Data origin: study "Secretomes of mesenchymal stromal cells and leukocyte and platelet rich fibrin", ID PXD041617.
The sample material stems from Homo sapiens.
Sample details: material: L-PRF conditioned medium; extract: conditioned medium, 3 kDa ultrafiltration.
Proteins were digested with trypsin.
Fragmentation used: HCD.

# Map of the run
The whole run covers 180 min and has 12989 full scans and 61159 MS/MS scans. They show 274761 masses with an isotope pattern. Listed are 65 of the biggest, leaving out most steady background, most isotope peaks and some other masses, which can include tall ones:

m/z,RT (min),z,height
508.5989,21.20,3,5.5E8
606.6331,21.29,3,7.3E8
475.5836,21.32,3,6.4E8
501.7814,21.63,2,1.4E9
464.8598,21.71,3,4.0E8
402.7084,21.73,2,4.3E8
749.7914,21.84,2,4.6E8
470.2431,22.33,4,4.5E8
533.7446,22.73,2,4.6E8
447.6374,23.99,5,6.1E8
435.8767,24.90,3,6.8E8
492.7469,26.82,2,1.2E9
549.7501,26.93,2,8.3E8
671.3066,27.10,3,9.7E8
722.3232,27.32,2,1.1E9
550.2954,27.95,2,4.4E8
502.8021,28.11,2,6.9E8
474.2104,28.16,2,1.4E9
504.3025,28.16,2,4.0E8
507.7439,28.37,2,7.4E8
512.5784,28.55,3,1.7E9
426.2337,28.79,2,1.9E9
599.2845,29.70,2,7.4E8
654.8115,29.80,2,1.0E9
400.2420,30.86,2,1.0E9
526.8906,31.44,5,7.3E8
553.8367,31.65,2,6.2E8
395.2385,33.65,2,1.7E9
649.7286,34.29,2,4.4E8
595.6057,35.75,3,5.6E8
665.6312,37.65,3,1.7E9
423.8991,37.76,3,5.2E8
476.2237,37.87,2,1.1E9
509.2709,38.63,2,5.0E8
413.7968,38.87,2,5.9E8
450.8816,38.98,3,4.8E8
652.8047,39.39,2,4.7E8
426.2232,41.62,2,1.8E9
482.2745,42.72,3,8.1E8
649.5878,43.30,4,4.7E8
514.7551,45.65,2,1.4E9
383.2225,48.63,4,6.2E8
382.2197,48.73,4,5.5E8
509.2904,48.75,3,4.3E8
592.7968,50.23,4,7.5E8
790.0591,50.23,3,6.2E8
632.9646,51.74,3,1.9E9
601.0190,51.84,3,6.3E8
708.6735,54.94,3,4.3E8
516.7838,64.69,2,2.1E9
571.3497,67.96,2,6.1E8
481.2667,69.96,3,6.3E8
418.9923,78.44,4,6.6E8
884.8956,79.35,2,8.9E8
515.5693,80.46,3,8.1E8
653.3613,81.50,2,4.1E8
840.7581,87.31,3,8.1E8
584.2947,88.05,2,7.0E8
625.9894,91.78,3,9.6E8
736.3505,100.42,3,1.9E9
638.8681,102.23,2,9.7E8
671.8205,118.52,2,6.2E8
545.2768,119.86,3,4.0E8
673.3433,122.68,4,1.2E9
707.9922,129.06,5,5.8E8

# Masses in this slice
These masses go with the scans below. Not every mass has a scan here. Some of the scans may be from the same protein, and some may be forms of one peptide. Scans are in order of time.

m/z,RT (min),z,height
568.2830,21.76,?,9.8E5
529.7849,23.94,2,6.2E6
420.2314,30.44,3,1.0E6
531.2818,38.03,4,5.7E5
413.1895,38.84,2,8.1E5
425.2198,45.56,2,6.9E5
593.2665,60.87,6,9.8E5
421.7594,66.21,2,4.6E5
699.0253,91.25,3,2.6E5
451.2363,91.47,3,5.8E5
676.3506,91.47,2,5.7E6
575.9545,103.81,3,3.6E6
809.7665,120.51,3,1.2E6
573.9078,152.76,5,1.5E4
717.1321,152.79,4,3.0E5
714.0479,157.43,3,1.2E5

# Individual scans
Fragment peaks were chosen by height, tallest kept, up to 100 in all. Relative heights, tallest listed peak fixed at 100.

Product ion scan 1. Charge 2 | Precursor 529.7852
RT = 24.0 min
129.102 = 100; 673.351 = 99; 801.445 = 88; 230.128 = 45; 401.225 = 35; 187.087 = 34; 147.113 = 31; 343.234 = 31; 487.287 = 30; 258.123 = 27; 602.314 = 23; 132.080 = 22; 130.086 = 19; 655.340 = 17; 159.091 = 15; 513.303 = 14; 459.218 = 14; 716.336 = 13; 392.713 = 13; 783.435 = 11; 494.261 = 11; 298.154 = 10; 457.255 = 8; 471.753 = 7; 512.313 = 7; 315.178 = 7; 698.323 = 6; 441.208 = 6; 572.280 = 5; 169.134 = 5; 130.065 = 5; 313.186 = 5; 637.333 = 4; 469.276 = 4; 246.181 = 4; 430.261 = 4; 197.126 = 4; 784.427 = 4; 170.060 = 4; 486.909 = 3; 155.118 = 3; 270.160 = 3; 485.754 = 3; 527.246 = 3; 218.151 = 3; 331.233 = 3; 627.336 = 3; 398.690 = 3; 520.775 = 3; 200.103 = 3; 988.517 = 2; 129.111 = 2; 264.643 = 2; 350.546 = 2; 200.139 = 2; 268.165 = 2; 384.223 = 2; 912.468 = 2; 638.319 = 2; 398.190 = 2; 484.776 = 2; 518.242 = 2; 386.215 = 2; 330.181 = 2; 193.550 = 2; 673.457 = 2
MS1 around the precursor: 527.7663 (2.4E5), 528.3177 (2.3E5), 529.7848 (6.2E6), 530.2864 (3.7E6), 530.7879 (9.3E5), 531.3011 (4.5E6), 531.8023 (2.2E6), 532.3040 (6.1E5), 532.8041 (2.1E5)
Explained peaks: [(147.113, "y(1) +K"), (246.181, "y(2) +V"), (343.234, "y(3) +P"), (430.261, "y(4) +S"), (487.287, "y(5) +G"), (602.314, "y(6) +D"), (673.351, "y(7) +A"), (801.445, "y(8) +K"), (401.225, "y(8)^2"), (494.261, "y(9)^2 +W"), (258.123, "b(2) +AW"), (386.215, "b(3) +K"), (457.255, "b(4) +A"), (572.280, "b(5) +D"), (716.336, "b(7) +GS"), (129.102, "y(1)-H2O"), (130.086, "y(1)-NH3"), (469.276, "y(5)-H2O"), (655.340, "y(7)-H2O"), (783.435, "y(8)-H2O"), (784.427, "y(8)-NH3"), (392.713, "y(8)-NH3^2"), (485.754, "y(9)-NH3^2"), (698.323, "b(7)-H2O"), (398.190, "b(8)-H2O^2"), (230.128, "a(2)"), (520.775, "prec-H2O^2"), (169.134, "int PV-CO"), (197.126, "int PV"), (200.139, "int KA"), (315.178, "int WK"), (159.091, "imm(W)")]
Peptide call: AWKADGSPVK
Posterior probability: 99%
Alternatives: none

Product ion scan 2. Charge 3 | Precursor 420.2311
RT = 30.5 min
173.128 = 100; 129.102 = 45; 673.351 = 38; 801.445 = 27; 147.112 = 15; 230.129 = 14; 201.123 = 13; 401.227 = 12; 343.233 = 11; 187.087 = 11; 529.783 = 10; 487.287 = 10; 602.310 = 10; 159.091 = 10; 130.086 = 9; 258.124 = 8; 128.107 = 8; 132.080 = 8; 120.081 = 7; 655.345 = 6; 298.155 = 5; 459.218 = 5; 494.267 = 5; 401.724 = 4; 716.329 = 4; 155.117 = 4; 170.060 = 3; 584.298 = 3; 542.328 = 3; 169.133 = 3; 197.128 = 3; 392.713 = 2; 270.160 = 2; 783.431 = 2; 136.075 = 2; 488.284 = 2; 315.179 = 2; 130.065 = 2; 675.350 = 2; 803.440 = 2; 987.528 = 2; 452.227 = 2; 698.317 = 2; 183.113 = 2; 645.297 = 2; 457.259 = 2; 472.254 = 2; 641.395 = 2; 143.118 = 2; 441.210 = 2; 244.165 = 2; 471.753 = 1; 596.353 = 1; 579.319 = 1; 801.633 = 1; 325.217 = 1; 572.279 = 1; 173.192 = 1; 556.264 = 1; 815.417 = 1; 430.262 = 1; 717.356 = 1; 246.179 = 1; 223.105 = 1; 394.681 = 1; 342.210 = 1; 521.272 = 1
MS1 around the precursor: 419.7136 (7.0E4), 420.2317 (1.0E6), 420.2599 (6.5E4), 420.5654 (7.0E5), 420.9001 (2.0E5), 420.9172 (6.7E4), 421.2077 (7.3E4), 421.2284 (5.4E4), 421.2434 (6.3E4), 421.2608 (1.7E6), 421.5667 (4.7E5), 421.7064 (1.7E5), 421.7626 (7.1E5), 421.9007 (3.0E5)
Relative to scan 1, this peptide measures about 200.12 Da heavier. The peaks in common include that scan's y(3), y(4), y(5), y(6), y(7), y(8), y(8)^2 and y(9)^2.
Explained peaks: [(147.112, "y(1) +K"), (246.179, "y(2) +V"), (343.233, "y(3) +P"), (430.262, "y(4) +S"), (487.287, "y(5) +G"), (602.310, "y(6) +D"), (673.351, "y(7) +A"), (801.445, "y(8) +K"), (401.227, "y(8)^2"), (987.528, "y(9) +W"), (494.267, "y(9)^2"), (529.783, "y(10)^2 +A"), (579.319, "y(11)^2 +V"), (201.123, "b(2) +TV"), (129.102, "y(1)-H2O"), (130.086, "y(1)-NH3"), (584.298, "y(6)-H2O"), (655.345, "y(7)-H2O"), (783.431, "y(8)-H2O"), (392.713, "y(8)-NH3^2"), (521.272, "y(10)-NH3^2"), (183.113, "b(2)-H2O"), (173.128, "a(2)"), (244.165, "a(3)"), (169.133, "int PV-CO"), (197.128, "int PV"), (230.129, "int AW-CO"), (258.124, "int AW"), (315.179, "int WK"), (457.259, "int AWKA"), (159.091, "imm(W)")]
Peptide call: TVAWKADGSPVK
Posterior probability: 99%
Alternatives: none

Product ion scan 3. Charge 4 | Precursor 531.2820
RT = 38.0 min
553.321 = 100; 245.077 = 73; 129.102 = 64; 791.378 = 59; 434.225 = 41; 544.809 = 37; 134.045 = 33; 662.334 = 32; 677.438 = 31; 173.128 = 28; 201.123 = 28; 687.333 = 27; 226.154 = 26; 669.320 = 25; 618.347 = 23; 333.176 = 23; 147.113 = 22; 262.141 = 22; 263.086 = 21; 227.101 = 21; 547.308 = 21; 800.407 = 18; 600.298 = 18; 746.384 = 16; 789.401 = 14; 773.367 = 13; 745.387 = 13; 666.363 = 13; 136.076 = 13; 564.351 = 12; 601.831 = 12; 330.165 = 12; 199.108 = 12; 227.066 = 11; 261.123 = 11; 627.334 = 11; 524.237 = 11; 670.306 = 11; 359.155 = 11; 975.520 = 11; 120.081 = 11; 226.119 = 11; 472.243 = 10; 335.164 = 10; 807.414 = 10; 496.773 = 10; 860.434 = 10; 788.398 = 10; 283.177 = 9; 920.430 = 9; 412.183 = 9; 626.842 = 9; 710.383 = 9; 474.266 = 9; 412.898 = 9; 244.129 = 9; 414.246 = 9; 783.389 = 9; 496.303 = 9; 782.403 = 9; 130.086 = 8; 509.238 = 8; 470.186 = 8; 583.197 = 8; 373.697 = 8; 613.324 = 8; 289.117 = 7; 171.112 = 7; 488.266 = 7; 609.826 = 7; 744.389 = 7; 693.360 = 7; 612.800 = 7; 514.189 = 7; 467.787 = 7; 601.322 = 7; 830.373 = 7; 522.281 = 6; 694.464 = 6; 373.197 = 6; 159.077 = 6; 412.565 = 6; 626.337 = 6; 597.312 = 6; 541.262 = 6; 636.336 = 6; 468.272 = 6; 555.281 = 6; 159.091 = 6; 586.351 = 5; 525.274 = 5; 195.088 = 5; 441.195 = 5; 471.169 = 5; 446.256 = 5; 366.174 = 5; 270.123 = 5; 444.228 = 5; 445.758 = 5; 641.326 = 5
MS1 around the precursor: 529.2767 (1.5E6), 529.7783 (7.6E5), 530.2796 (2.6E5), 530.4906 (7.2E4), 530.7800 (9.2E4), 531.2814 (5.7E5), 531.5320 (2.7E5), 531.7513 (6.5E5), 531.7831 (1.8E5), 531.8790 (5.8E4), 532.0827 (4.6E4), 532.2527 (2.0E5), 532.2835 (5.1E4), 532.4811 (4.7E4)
Explained peaks: [(147.113, "y(1) +K"), (262.141, "y(2) +D"), (333.176, "y(3) +A"), (434.225, "y(4) +T"), (547.308, "y(5) +L"), (662.334, "y(6) +D"), (791.378, "y(7) +E"), (920.430, "y(8) +E"), (509.238, "y(9)^2 +P"), (171.112, "b(2) +LG"), (564.351, "b(6)"), (677.438, "b(7) +L"), (467.787, "b(9)^2 +KE"), (496.303, "b(10)^2 +G"), (553.321, "b(11)^2 +N"), (666.363, "b(13)^2 +PE"), (788.398, "b(15)^2 +ED"), (597.312, "b(17)^3 +LT"), (129.102, "y(1)-H2O"), (130.086, "y(1)-NH3"), (244.129, "y(2)-H2O"), (773.367, "y(7)-H2O"), (544.809, "b(11)-NH3^2"), (283.177, "int GPK"), (330.165, "int DLT"), (470.186, "int NPEE"), (471.169, "int PEED")]
Peptide call: LGPKPALKEGNPEEDLTADK
Posterior probability: 99%
Alternatives: none

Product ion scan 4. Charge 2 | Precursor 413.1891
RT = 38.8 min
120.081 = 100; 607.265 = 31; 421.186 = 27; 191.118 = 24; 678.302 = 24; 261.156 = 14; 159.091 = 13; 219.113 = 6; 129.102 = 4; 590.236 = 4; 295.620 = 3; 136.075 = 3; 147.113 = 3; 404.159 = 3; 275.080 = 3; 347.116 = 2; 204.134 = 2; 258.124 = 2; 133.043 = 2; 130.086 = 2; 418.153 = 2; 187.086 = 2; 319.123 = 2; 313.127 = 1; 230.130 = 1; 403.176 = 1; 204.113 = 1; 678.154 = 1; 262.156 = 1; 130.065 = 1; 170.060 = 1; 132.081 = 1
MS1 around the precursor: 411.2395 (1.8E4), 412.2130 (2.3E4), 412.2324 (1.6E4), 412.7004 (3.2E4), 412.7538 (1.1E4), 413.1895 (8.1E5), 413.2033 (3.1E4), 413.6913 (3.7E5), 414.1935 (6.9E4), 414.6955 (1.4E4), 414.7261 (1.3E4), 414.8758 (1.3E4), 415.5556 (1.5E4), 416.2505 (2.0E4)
Explained peaks: [(147.113, "y(1) +K"), (204.134, "y(2) +G"), (261.156, "y(3) +G"), (421.186, "y(4) +C(cam)"), (607.265, "y(5) +W"), (678.302, "y(6) +A"), (219.113, "b(2) +FA"), (129.102, "y(1)-H2O"), (130.086, "y(1)-NH3"), (403.176, "y(4)-H2O"), (404.159, "y(4)-NH3"), (590.236, "y(5)-NH3"), (295.620, "y(5)-NH3^2"), (191.118, "a(2)"), (230.130, "int AW-CO"), (258.124, "int AW"), (275.080, "int C(cam)GG"), (319.123, "int WC(cam)-CO"), (347.116, "int WC(cam)"), (418.153, "int AWC(cam)"), (120.081, "imm(F)"), (133.043, "imm(C(cam))"), (159.091, "imm(W)")]
Peptide call: FAWC(cam)GGK
Posterior probability: 99%
Alternatives: none

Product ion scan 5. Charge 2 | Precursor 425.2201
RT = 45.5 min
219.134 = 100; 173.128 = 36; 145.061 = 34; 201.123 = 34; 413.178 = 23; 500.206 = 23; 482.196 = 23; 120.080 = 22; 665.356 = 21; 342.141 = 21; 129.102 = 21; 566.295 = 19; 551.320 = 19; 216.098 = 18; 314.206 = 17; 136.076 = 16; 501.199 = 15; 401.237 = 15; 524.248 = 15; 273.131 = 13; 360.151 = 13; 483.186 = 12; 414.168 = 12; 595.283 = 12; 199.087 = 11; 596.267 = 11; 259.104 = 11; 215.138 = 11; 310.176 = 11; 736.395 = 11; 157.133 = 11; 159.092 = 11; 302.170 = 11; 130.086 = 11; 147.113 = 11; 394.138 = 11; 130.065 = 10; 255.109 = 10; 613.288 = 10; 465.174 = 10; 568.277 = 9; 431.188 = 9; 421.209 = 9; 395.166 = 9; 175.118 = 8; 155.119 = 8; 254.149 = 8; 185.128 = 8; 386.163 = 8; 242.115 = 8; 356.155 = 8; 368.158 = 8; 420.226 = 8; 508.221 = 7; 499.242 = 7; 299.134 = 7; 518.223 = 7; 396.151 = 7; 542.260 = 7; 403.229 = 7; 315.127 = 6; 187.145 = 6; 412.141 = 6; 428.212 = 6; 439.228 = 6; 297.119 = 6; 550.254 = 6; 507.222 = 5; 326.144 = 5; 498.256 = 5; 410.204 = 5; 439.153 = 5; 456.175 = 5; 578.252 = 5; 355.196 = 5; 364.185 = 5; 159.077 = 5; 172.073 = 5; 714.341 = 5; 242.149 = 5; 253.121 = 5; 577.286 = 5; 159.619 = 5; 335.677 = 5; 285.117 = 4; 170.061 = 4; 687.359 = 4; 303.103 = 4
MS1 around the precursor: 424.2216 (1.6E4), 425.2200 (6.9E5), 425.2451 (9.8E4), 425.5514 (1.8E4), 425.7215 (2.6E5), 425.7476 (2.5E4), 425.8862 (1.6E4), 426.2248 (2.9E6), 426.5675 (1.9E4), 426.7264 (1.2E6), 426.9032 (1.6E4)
Explained peaks: [(219.134, "y(2) +TV"), (145.061, "b(2) +SG"), (259.104, "b(3) +N"), (360.151, "b(4) +T"), (431.188, "b(5) +A"), (518.223, "b(6) +S"), (201.123, "y(2)-H2O"), (314.206, "y(3)-H2O"), (401.237, "y(4)-H2O"), (342.141, "b(4)-H2O"), (413.178, "b(5)-H2O"), (500.206, "b(6)-H2O"), (501.199, "b(6)-NH3"), (613.288, "b(7)-H2O"), (714.341, "b(8)-H2O"), (302.170, "int SLT")]
Peptide call: SGNTASLTV
Posterior probability: 99%
Alternatives: none

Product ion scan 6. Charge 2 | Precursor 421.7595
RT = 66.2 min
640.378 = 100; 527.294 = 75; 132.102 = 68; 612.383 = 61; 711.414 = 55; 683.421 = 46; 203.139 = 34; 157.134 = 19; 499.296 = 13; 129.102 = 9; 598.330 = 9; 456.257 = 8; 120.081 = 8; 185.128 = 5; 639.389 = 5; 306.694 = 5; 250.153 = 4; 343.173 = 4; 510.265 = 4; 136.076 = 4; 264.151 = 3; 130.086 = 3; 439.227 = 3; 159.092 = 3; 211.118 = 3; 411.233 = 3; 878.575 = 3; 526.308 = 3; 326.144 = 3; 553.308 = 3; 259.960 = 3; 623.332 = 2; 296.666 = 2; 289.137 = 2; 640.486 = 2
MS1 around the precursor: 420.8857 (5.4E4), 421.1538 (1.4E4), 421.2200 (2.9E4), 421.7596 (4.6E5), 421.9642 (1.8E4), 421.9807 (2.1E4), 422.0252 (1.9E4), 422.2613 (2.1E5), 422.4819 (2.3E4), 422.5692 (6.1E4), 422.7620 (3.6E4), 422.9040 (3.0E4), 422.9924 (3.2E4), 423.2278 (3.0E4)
Explained peaks: [(132.102, "y(1) +I"), (203.139, "y(2) +A"), (343.173, "b(3) +ARD"), (456.257, "b(4) +L"), (527.294, "b(5) +A"), (264.151, "b(5)^2"), (640.378, "b(6) +L"), (711.414, "b(7) +A"), (185.128, "y(2)-H2O"), (211.118, "b(2)-NH3"), (326.144, "b(3)-NH3"), (439.227, "b(4)-NH3"), (510.265, "b(5)-NH3"), (499.296, "a(5)"), (612.383, "a(6)"), (683.421, "a(7)")]
Peptide call: ARDLALAI
Posterior probability: 99%
Alternatives: none

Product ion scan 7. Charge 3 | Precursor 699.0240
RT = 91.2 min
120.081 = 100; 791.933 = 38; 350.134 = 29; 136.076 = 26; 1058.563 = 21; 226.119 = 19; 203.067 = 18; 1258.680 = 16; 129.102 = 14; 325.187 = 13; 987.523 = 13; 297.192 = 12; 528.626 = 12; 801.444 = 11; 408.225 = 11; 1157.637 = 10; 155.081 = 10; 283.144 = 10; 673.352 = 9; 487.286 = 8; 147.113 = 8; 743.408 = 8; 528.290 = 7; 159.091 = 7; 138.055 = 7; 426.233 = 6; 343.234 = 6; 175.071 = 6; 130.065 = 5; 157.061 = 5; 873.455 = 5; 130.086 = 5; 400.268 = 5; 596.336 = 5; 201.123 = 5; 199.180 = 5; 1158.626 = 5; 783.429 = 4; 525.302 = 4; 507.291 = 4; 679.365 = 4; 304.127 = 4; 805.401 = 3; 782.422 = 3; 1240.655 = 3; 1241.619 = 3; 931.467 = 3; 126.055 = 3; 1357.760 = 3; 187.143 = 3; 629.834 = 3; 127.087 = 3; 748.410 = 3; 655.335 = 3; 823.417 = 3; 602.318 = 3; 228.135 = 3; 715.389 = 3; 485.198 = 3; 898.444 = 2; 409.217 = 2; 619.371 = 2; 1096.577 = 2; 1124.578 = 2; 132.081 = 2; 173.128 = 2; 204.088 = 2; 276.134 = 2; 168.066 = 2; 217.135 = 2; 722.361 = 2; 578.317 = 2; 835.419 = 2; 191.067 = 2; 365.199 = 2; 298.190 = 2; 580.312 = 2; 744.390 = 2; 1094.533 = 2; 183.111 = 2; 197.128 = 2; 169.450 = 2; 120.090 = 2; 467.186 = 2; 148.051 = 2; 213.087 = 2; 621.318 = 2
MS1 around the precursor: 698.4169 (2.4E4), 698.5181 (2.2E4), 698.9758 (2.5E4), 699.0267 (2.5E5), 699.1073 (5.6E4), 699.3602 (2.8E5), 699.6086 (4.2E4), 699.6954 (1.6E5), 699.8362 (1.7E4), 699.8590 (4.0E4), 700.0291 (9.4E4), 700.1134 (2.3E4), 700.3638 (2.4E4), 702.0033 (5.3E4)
Compared with scan 2, this peptide measures about 836.38 Da heavier. Shared peaks include scan 2's y(1), y(3), y(5), y(6), y(7), y(8) and y(9).
Explained peaks: [(147.113, "y(1) +K"), (343.234, "y(3) +PV"), (487.286, "y(5) +GS"), (602.318, "y(6) +D"), (673.352, "y(7) +A"), (801.444, "y(8) +K"), (987.523, "y(9) +W"), (1058.563, "y(10) +A"), (1157.637, "y(11) +V"), (1258.680, "y(12) +T"), (629.834, "y(12)^2"), (1357.760, "y(13) +V"), (743.408, "y(15)^2 +GA"), (791.933, "y(16)^2 +P"), (873.455, "y(17)^2 +Y"), (203.067, "b(2) +SD"), (350.134, "b(3) +F"), (129.102, "y(1)-H2O"), (130.086, "y(1)-NH3"), (655.335, "y(7)-H2O"), (783.429, "y(8)-H2O"), (1240.655, "y(12)-H2O"), (175.071, "a(2)"), (127.087, "int PG-CO"), (155.081, "int PG"), (173.128, "int VT-CO"), (183.111, "int VT-H2O"), (197.128, "int PV"), (201.123, "int VT"), (226.119, "int PGA"), (228.135, "int GAV"), (325.187, "int PGAV"), (426.233, "int PGAVT"), (525.302, "int PGAVTV"), (120.081, "imm(F)"), (136.076, "imm(Y)"), (159.091, "imm(W)")]
Peptide call: SDFYPGAVTVAWKADGSPVK
Posterior probability: 99%
Alternatives: none

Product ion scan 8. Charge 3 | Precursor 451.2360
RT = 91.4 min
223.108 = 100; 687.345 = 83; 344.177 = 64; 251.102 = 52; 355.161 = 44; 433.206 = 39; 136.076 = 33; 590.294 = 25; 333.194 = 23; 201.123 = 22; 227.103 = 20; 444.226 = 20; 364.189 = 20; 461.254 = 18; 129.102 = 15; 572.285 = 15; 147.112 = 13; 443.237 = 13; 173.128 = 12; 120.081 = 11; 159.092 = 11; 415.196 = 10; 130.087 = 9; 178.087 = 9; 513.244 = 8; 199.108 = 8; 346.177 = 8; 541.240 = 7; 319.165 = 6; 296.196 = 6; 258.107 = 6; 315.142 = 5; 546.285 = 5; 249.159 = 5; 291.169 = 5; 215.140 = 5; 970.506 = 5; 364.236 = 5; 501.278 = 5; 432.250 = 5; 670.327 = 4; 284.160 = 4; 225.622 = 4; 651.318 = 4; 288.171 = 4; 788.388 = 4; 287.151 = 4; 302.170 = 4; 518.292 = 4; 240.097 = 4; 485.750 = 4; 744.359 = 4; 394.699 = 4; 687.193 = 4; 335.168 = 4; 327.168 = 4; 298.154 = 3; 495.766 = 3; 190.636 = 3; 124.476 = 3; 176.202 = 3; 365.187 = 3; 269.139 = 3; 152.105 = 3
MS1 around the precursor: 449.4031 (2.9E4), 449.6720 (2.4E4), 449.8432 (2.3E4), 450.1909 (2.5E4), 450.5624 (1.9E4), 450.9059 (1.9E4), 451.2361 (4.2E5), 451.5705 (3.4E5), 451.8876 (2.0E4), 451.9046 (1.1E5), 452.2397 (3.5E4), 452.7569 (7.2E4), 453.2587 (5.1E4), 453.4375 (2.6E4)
Explained peaks: [(147.112, "y(1) +K"), (333.194, "y(2) +W"), (461.254, "y(3) +Q"), (590.294, "y(4) +E"), (687.345, "y(5) +P"), (344.177, "y(5)^2"), (788.388, "y(6) +T"), (394.699, "y(6)^2"), (251.102, "b(2) +SY"), (364.189, "b(3) +L"), (129.102, "y(1)-H2O"), (130.087, "y(1)-NH3"), (443.237, "y(3)-H2O"), (444.226, "y(3)-NH3"), (572.285, "y(4)-H2O"), (670.327, "y(5)-NH3"), (335.168, "y(5)-H2O^2"), (970.506, "y(8)-H2O"), (485.750, "y(8)-H2O^2"), (346.177, "b(3)-H2O"), (433.206, "b(4)-H2O"), (546.285, "b(5)-H2O"), (223.108, "a(2)"), (173.128, "int LS-CO"), (199.108, "int TP"), (201.123, "int LS"), (215.140, "int LT"), (227.103, "int PE"), (240.097, "int EQ-H2O"), (258.107, "int EQ"), (284.160, "int SLT-H2O"), (287.151, "int QW-CO"), (302.170, "int SLT"), (315.142, "int QW"), (355.161, "int PEQ"), (541.240, "int PEQW"), (136.076, "imm(Y)"), (159.092, "imm(W)")]
Peptide call: SYLSLTPEQWK
Posterior probability: 99%
Alternatives: none

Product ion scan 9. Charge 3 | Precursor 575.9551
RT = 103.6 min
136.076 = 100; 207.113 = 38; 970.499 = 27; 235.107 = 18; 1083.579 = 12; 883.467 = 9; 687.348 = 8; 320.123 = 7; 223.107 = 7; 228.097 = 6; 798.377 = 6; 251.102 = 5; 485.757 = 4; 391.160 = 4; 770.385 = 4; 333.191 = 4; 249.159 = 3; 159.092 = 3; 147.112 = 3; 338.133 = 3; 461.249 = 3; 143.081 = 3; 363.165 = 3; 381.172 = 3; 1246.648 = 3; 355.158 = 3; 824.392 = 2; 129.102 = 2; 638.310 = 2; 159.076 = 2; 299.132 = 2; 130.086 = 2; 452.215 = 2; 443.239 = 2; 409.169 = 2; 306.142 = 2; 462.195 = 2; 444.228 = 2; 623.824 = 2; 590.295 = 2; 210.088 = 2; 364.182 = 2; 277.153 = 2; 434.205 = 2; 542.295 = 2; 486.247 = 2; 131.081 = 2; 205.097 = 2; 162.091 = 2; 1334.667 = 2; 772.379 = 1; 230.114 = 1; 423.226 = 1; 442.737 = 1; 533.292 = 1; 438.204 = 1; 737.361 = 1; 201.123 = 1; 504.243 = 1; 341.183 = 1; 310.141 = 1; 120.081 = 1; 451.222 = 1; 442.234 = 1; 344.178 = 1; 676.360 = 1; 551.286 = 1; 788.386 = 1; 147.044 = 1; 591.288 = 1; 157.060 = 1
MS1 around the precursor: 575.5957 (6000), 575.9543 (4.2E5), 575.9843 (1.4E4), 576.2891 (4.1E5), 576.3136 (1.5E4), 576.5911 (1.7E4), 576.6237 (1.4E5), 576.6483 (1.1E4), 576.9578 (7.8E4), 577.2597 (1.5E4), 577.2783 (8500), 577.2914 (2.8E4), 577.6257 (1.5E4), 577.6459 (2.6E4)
Explained peaks: -
Peptide call: none found

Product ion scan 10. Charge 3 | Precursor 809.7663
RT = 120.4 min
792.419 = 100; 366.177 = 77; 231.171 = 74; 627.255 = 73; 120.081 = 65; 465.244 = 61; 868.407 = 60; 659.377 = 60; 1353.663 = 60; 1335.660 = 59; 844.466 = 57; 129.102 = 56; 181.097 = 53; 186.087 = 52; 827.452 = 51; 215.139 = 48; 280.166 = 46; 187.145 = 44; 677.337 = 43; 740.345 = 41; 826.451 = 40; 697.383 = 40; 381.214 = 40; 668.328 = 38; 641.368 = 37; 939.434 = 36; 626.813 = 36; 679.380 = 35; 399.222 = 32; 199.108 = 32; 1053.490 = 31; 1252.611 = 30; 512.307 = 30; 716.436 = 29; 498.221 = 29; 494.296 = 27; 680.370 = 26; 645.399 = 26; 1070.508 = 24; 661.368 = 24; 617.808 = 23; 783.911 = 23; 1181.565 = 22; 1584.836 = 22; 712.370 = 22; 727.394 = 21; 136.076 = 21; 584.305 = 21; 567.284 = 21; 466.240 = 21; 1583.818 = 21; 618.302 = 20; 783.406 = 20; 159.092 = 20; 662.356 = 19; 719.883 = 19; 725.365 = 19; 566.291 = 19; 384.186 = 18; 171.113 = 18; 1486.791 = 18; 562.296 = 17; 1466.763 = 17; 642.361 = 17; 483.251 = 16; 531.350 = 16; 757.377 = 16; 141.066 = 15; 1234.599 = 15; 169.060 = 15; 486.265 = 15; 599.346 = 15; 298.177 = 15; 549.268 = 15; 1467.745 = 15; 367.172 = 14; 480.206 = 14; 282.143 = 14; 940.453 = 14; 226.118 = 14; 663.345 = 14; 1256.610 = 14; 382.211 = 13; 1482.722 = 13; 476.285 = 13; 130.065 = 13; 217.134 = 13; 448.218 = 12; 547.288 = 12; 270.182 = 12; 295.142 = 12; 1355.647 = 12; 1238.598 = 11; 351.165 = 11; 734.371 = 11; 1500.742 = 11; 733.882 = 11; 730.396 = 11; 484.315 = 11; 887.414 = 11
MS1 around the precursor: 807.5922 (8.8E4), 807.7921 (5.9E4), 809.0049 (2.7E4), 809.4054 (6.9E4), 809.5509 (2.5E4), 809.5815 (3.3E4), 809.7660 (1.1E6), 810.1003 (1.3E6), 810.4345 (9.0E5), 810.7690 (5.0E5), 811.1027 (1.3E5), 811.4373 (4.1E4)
Explained peaks: [(231.171, "y(2) +LV"), (531.350, "y(5) +KAT"), (645.399, "y(6) +N"), (716.436, "y(7) +A"), (1486.791, "y(14)"), (792.419, "y(15)^2 +P"), (186.087, "b(2) +AN"), (384.186, "b(4) +PT"), (483.251, "b(5) +V"), (584.305, "b(6) +T"), (697.383, "b(7) +L"), (844.466, "b(8) +F"), (1583.818, "b(15)"), (827.452, "y(8)-NH3"), (783.406, "y(15)-H2O^2"), (783.911, "y(15)-NH3^2"), (169.060, "b(2)-NH3"), (366.177, "b(4)-H2O"), (465.244, "b(5)-H2O"), (566.291, "b(6)-H2O"), (567.284, "b(6)-NH3"), (679.380, "b(7)-H2O"), (680.370, "b(7)-NH3"), (826.451, "b(8)-H2O"), (280.166, "int PTV-H2O"), (282.143, "int PPS"), (298.177, "int PTV"), (399.222, "int PTVT"), (498.221, "int PPSSE"), (512.307, "int PTVTL"), (659.377, "int PTVTLF"), (120.081, "imm(F)")]
Peptide call: ANPTVTLFPPSSEELQANKATLV
Posterior probability: 99%
Alternatives: none

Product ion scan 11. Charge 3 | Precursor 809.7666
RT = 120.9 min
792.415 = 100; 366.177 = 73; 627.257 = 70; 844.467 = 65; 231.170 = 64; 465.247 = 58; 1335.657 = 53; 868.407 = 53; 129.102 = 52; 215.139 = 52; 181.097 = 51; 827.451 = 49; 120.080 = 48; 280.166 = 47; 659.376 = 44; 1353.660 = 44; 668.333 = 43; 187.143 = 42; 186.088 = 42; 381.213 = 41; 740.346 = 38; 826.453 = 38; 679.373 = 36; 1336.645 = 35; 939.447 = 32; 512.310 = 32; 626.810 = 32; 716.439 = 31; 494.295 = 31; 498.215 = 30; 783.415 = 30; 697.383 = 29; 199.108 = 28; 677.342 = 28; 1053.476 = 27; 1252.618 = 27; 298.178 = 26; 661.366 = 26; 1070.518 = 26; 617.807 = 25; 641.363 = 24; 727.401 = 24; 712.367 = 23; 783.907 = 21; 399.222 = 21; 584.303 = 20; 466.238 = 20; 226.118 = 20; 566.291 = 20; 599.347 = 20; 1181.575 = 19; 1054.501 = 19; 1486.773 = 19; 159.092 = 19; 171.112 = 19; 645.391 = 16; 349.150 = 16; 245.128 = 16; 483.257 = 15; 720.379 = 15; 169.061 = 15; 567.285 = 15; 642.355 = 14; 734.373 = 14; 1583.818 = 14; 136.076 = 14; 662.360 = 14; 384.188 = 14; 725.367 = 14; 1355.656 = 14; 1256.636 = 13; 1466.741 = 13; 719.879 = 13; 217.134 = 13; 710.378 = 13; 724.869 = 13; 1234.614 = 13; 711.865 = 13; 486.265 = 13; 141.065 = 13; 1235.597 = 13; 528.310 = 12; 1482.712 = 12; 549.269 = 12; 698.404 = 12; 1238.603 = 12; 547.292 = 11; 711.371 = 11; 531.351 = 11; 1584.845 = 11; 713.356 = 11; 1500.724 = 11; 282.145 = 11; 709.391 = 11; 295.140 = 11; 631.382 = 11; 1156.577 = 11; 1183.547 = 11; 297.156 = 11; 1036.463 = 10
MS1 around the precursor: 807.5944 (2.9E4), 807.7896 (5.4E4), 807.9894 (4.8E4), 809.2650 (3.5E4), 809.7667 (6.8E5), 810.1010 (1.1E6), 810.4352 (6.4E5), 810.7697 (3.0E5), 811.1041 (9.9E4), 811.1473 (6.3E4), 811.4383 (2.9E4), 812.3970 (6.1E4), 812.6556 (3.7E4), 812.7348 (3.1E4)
Same precursor as scan 10. Shared peaks include scan 10's b(8), b(15), y(2), y(5), y(6), y(7), y(14) and y(15)^2.
Explained peaks: [(231.170, "y(2) +LV"), (531.351, "y(5) +KAT"), (645.391, "y(6) +N"), (716.439, "y(7) +A"), (1486.773, "y(14)"), (792.415, "y(15)^2 +P"), (186.088, "b(2) +AN"), (384.188, "b(4) +PT"), (483.257, "b(5) +V"), (584.303, "b(6) +T"), (697.383, "b(7) +L"), (844.467, "b(8) +F"), (1583.818, "b(15)"), (827.451, "y(8)-NH3"), (783.415, "y(15)-H2O^2"), (783.907, "y(15)-NH3^2"), (169.061, "b(2)-NH3"), (366.177, "b(4)-H2O"), (465.247, "b(5)-H2O"), (466.238, "b(5)-NH3"), (566.291, "b(6)-H2O"), (567.285, "b(6)-NH3"), (679.373, "b(7)-H2O"), (826.453, "b(8)-H2O"), (280.166, "int PTV-H2O"), (282.145, "int PPS"), (298.178, "int PTV"), (399.222, "int PTVT"), (512.310, "int PTVTL"), (659.376, "int PTVTLF"), (120.080, "imm(F)")]
Peptide call: ANPTVTLFPPSSEELQANKATLV
Posterior probability: 99%
Alternatives: none

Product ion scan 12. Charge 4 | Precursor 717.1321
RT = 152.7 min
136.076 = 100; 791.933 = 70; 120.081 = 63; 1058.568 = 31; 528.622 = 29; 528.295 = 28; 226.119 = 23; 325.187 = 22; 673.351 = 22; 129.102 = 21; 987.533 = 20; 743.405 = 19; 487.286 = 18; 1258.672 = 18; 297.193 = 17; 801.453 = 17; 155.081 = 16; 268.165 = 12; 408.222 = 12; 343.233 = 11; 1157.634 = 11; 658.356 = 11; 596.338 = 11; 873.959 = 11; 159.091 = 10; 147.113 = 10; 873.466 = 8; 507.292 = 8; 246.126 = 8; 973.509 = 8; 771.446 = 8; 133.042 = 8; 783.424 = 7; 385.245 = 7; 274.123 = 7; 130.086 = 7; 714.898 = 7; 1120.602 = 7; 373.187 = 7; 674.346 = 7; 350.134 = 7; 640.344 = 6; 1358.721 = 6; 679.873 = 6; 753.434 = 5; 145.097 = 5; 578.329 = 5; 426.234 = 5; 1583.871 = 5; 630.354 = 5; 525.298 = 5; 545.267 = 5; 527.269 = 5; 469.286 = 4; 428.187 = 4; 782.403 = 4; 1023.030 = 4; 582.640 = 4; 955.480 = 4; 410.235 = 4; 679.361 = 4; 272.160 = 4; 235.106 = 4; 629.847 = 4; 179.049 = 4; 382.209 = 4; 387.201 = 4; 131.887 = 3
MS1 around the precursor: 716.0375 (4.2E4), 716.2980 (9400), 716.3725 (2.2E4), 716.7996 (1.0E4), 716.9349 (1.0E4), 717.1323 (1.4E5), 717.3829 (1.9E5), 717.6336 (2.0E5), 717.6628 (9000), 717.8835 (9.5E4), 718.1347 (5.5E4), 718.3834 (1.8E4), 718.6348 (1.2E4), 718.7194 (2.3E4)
Relative to scan 7, the neutral mass is about 770.45 Da heavier. The peaks in common include scan 7's y(9), y(10), y(11), y(12), y(12)^2, y(15)^2, y(16)^2 and y(17)^2. Moved by the same mass: scan 7's b(2) to 973.509 (b(9) here).
Explained peaks: [(147.113, "y(1) +K"), (343.233, "y(3) +PV"), (487.286, "y(5) +GS"), (673.351, "y(7) +AD"), (801.453, "y(8) +K"), (987.533, "y(9) +W"), (1058.568, "y(10) +A"), (1157.634, "y(11) +V"), (1258.672, "y(12) +T"), (629.847, "y(12)^2"), (714.898, "y(14)^2 +AV"), (743.405, "y(15)^2 +G"), (791.933, "y(16)^2 +P"), (528.295, "y(16)^3"), (873.466, "y(17)^2 +Y"), (582.640, "y(17)^3"), (385.245, "b(4)"), (545.267, "b(5) +C(cam)"), (658.356, "b(6) +L"), (771.446, "b(7) +I"), (973.509, "b(9) +SD"), (129.102, "y(1)-H2O"), (130.086, "y(1)-NH3"), (783.424, "y(8)-H2O"), (155.081, "b(2)-H2O"), (268.165, "b(3)-H2O"), (527.269, "b(5)-H2O"), (640.344, "b(6)-H2O"), (753.434, "b(7)-H2O"), (955.480, "b(9)-H2O"), (145.097, "a(2)"), (226.119, "int PGA"), (246.126, "int C(cam)L-CO"), (272.160, "int AVT"), (274.123, "int C(cam)L"), (325.187, "int PGAV"), (350.134, "int SDF"), (426.234, "int PGAVT"), (120.081, "imm(F)"), (133.042, "imm(C(cam))"), (136.076, "imm(Y)"), (159.091, "imm(W)"), (630.354, "y(12)^2+i")]
Peptide call: ATLVC(cam)LISDFYPGAVTVAWKADGSPVK
Posterior probability: 99%
Alternatives: none

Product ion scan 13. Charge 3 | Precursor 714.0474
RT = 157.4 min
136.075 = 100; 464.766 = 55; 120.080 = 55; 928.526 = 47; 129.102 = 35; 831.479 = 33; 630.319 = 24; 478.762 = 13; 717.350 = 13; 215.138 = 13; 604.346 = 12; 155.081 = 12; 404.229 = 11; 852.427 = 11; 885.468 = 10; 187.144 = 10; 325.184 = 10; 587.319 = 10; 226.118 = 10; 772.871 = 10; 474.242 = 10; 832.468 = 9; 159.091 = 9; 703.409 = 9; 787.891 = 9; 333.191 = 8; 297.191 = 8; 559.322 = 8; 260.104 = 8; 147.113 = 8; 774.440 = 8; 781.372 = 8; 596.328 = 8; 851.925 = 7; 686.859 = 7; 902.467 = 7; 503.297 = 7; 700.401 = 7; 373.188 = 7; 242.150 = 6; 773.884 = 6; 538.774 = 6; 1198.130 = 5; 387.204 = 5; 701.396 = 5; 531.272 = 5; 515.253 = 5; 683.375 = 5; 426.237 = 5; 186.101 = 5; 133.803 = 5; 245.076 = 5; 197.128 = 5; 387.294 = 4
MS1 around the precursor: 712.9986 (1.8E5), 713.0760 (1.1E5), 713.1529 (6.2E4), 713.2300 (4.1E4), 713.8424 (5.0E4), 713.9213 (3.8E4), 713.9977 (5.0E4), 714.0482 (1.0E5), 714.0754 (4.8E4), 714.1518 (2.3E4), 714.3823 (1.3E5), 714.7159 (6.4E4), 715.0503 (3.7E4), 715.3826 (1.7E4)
Explained peaks: [(147.113, "y(1) +K"), (333.191, "y(2) +W"), (404.229, "y(3) +A"), (503.297, "y(4) +V"), (604.346, "y(5) +T"), (703.409, "y(6) +V"), (774.440, "y(7) +A"), (831.479, "y(8) +G"), (928.526, "y(9) +P"), (464.766, "y(9)^2"), (215.138, "b(2) +TL"), (474.242, "b(4) +VC(cam)"), (587.319, "b(5) +L"), (700.401, "b(6) +I"), (902.467, "b(8) +SD"), (129.102, "y(1)-H2O"), (387.204, "y(3)-NH3"), (197.128, "b(2)-H2O"), (187.144, "a(2)"), (155.081, "int PG"), (226.118, "int PGA"), (260.104, "int VC(cam)"), (373.188, "int LVC(cam)"), (426.237, "int PGAVT"), (120.080, "imm(F)"), (136.075, "imm(Y)"), (159.091, "imm(W)")]
Peptide call: TLVC(cam)LISDFYPGAVTVAWK
Posterior probability: 99%
Alternatives: none

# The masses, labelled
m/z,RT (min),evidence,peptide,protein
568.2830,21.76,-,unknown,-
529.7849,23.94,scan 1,AWKADGSPVK,Immunoglobulin lambda-1 light chain (P0DOX8) (or a close relative)
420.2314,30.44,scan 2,TVAWKADGSPVK,Immunoglobulin lambda-1 light chain (P0DOX8) (or a close relative)
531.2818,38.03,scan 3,LGPKPALKEGNPEEDLTADK,CAPG
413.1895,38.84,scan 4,FAWC(cam)GGK,CAPG
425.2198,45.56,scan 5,SGNTASLTV,Immunoglobulin lambda-1 light chain (P0DOX8) (or a close relative)
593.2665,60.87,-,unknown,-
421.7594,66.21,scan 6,ARDLALAI,CAPG
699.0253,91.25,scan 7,SDFYPGAVTVAWKADGSPVK,Immunoglobulin lambda-1 light chain (P0DOX8) (or a close relative)
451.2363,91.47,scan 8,SYLSLTPEQWK,Immunoglobulin lambda-1 light chain (P0DOX8) (or a close relative)
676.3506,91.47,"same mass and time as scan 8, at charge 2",SYLSLTPEQWK,Immunoglobulin lambda-1 light chain (P0DOX8) (or a close relative)
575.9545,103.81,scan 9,unknown,-
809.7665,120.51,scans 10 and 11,ANPTVTLFPPSSEELQANKATLV,Immunoglobulin lambda-1 light chain (P0DOX8) (or a close relative)
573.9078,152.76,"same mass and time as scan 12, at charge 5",ATLVC(cam)LISDFYPGAVTVAWKADGSPVK,Immunoglobulin lambda-1 light chain (P0DOX8) (or a close relative)
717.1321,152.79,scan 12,ATLVC(cam)LISDFYPGAVTVAWKADGSPVK,Immunoglobulin lambda-1 light chain (P0DOX8) (or a close relative)
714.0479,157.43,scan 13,TLVC(cam)LISDFYPGAVTVAWK,Immunoglobulin lambda-1 light chain (P0DOX8) (or a close relative)

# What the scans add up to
- Scans 1, 2, 5, 7, 8, 10, 11, 12 and 13: 8 peptides of Immunoglobulin lambda-1 light chain (P0DOX8). These scans cover residues 69-77, 115-160 and 180-190 of its 216 residues. Each could also come from a close relative.
- Scans 3, 4 and 6: 3 peptides of Macrophage-capping protein (CAPG, P40121). These scans cover residues 175-181, 190-197 and 224-243 of its 348 residues.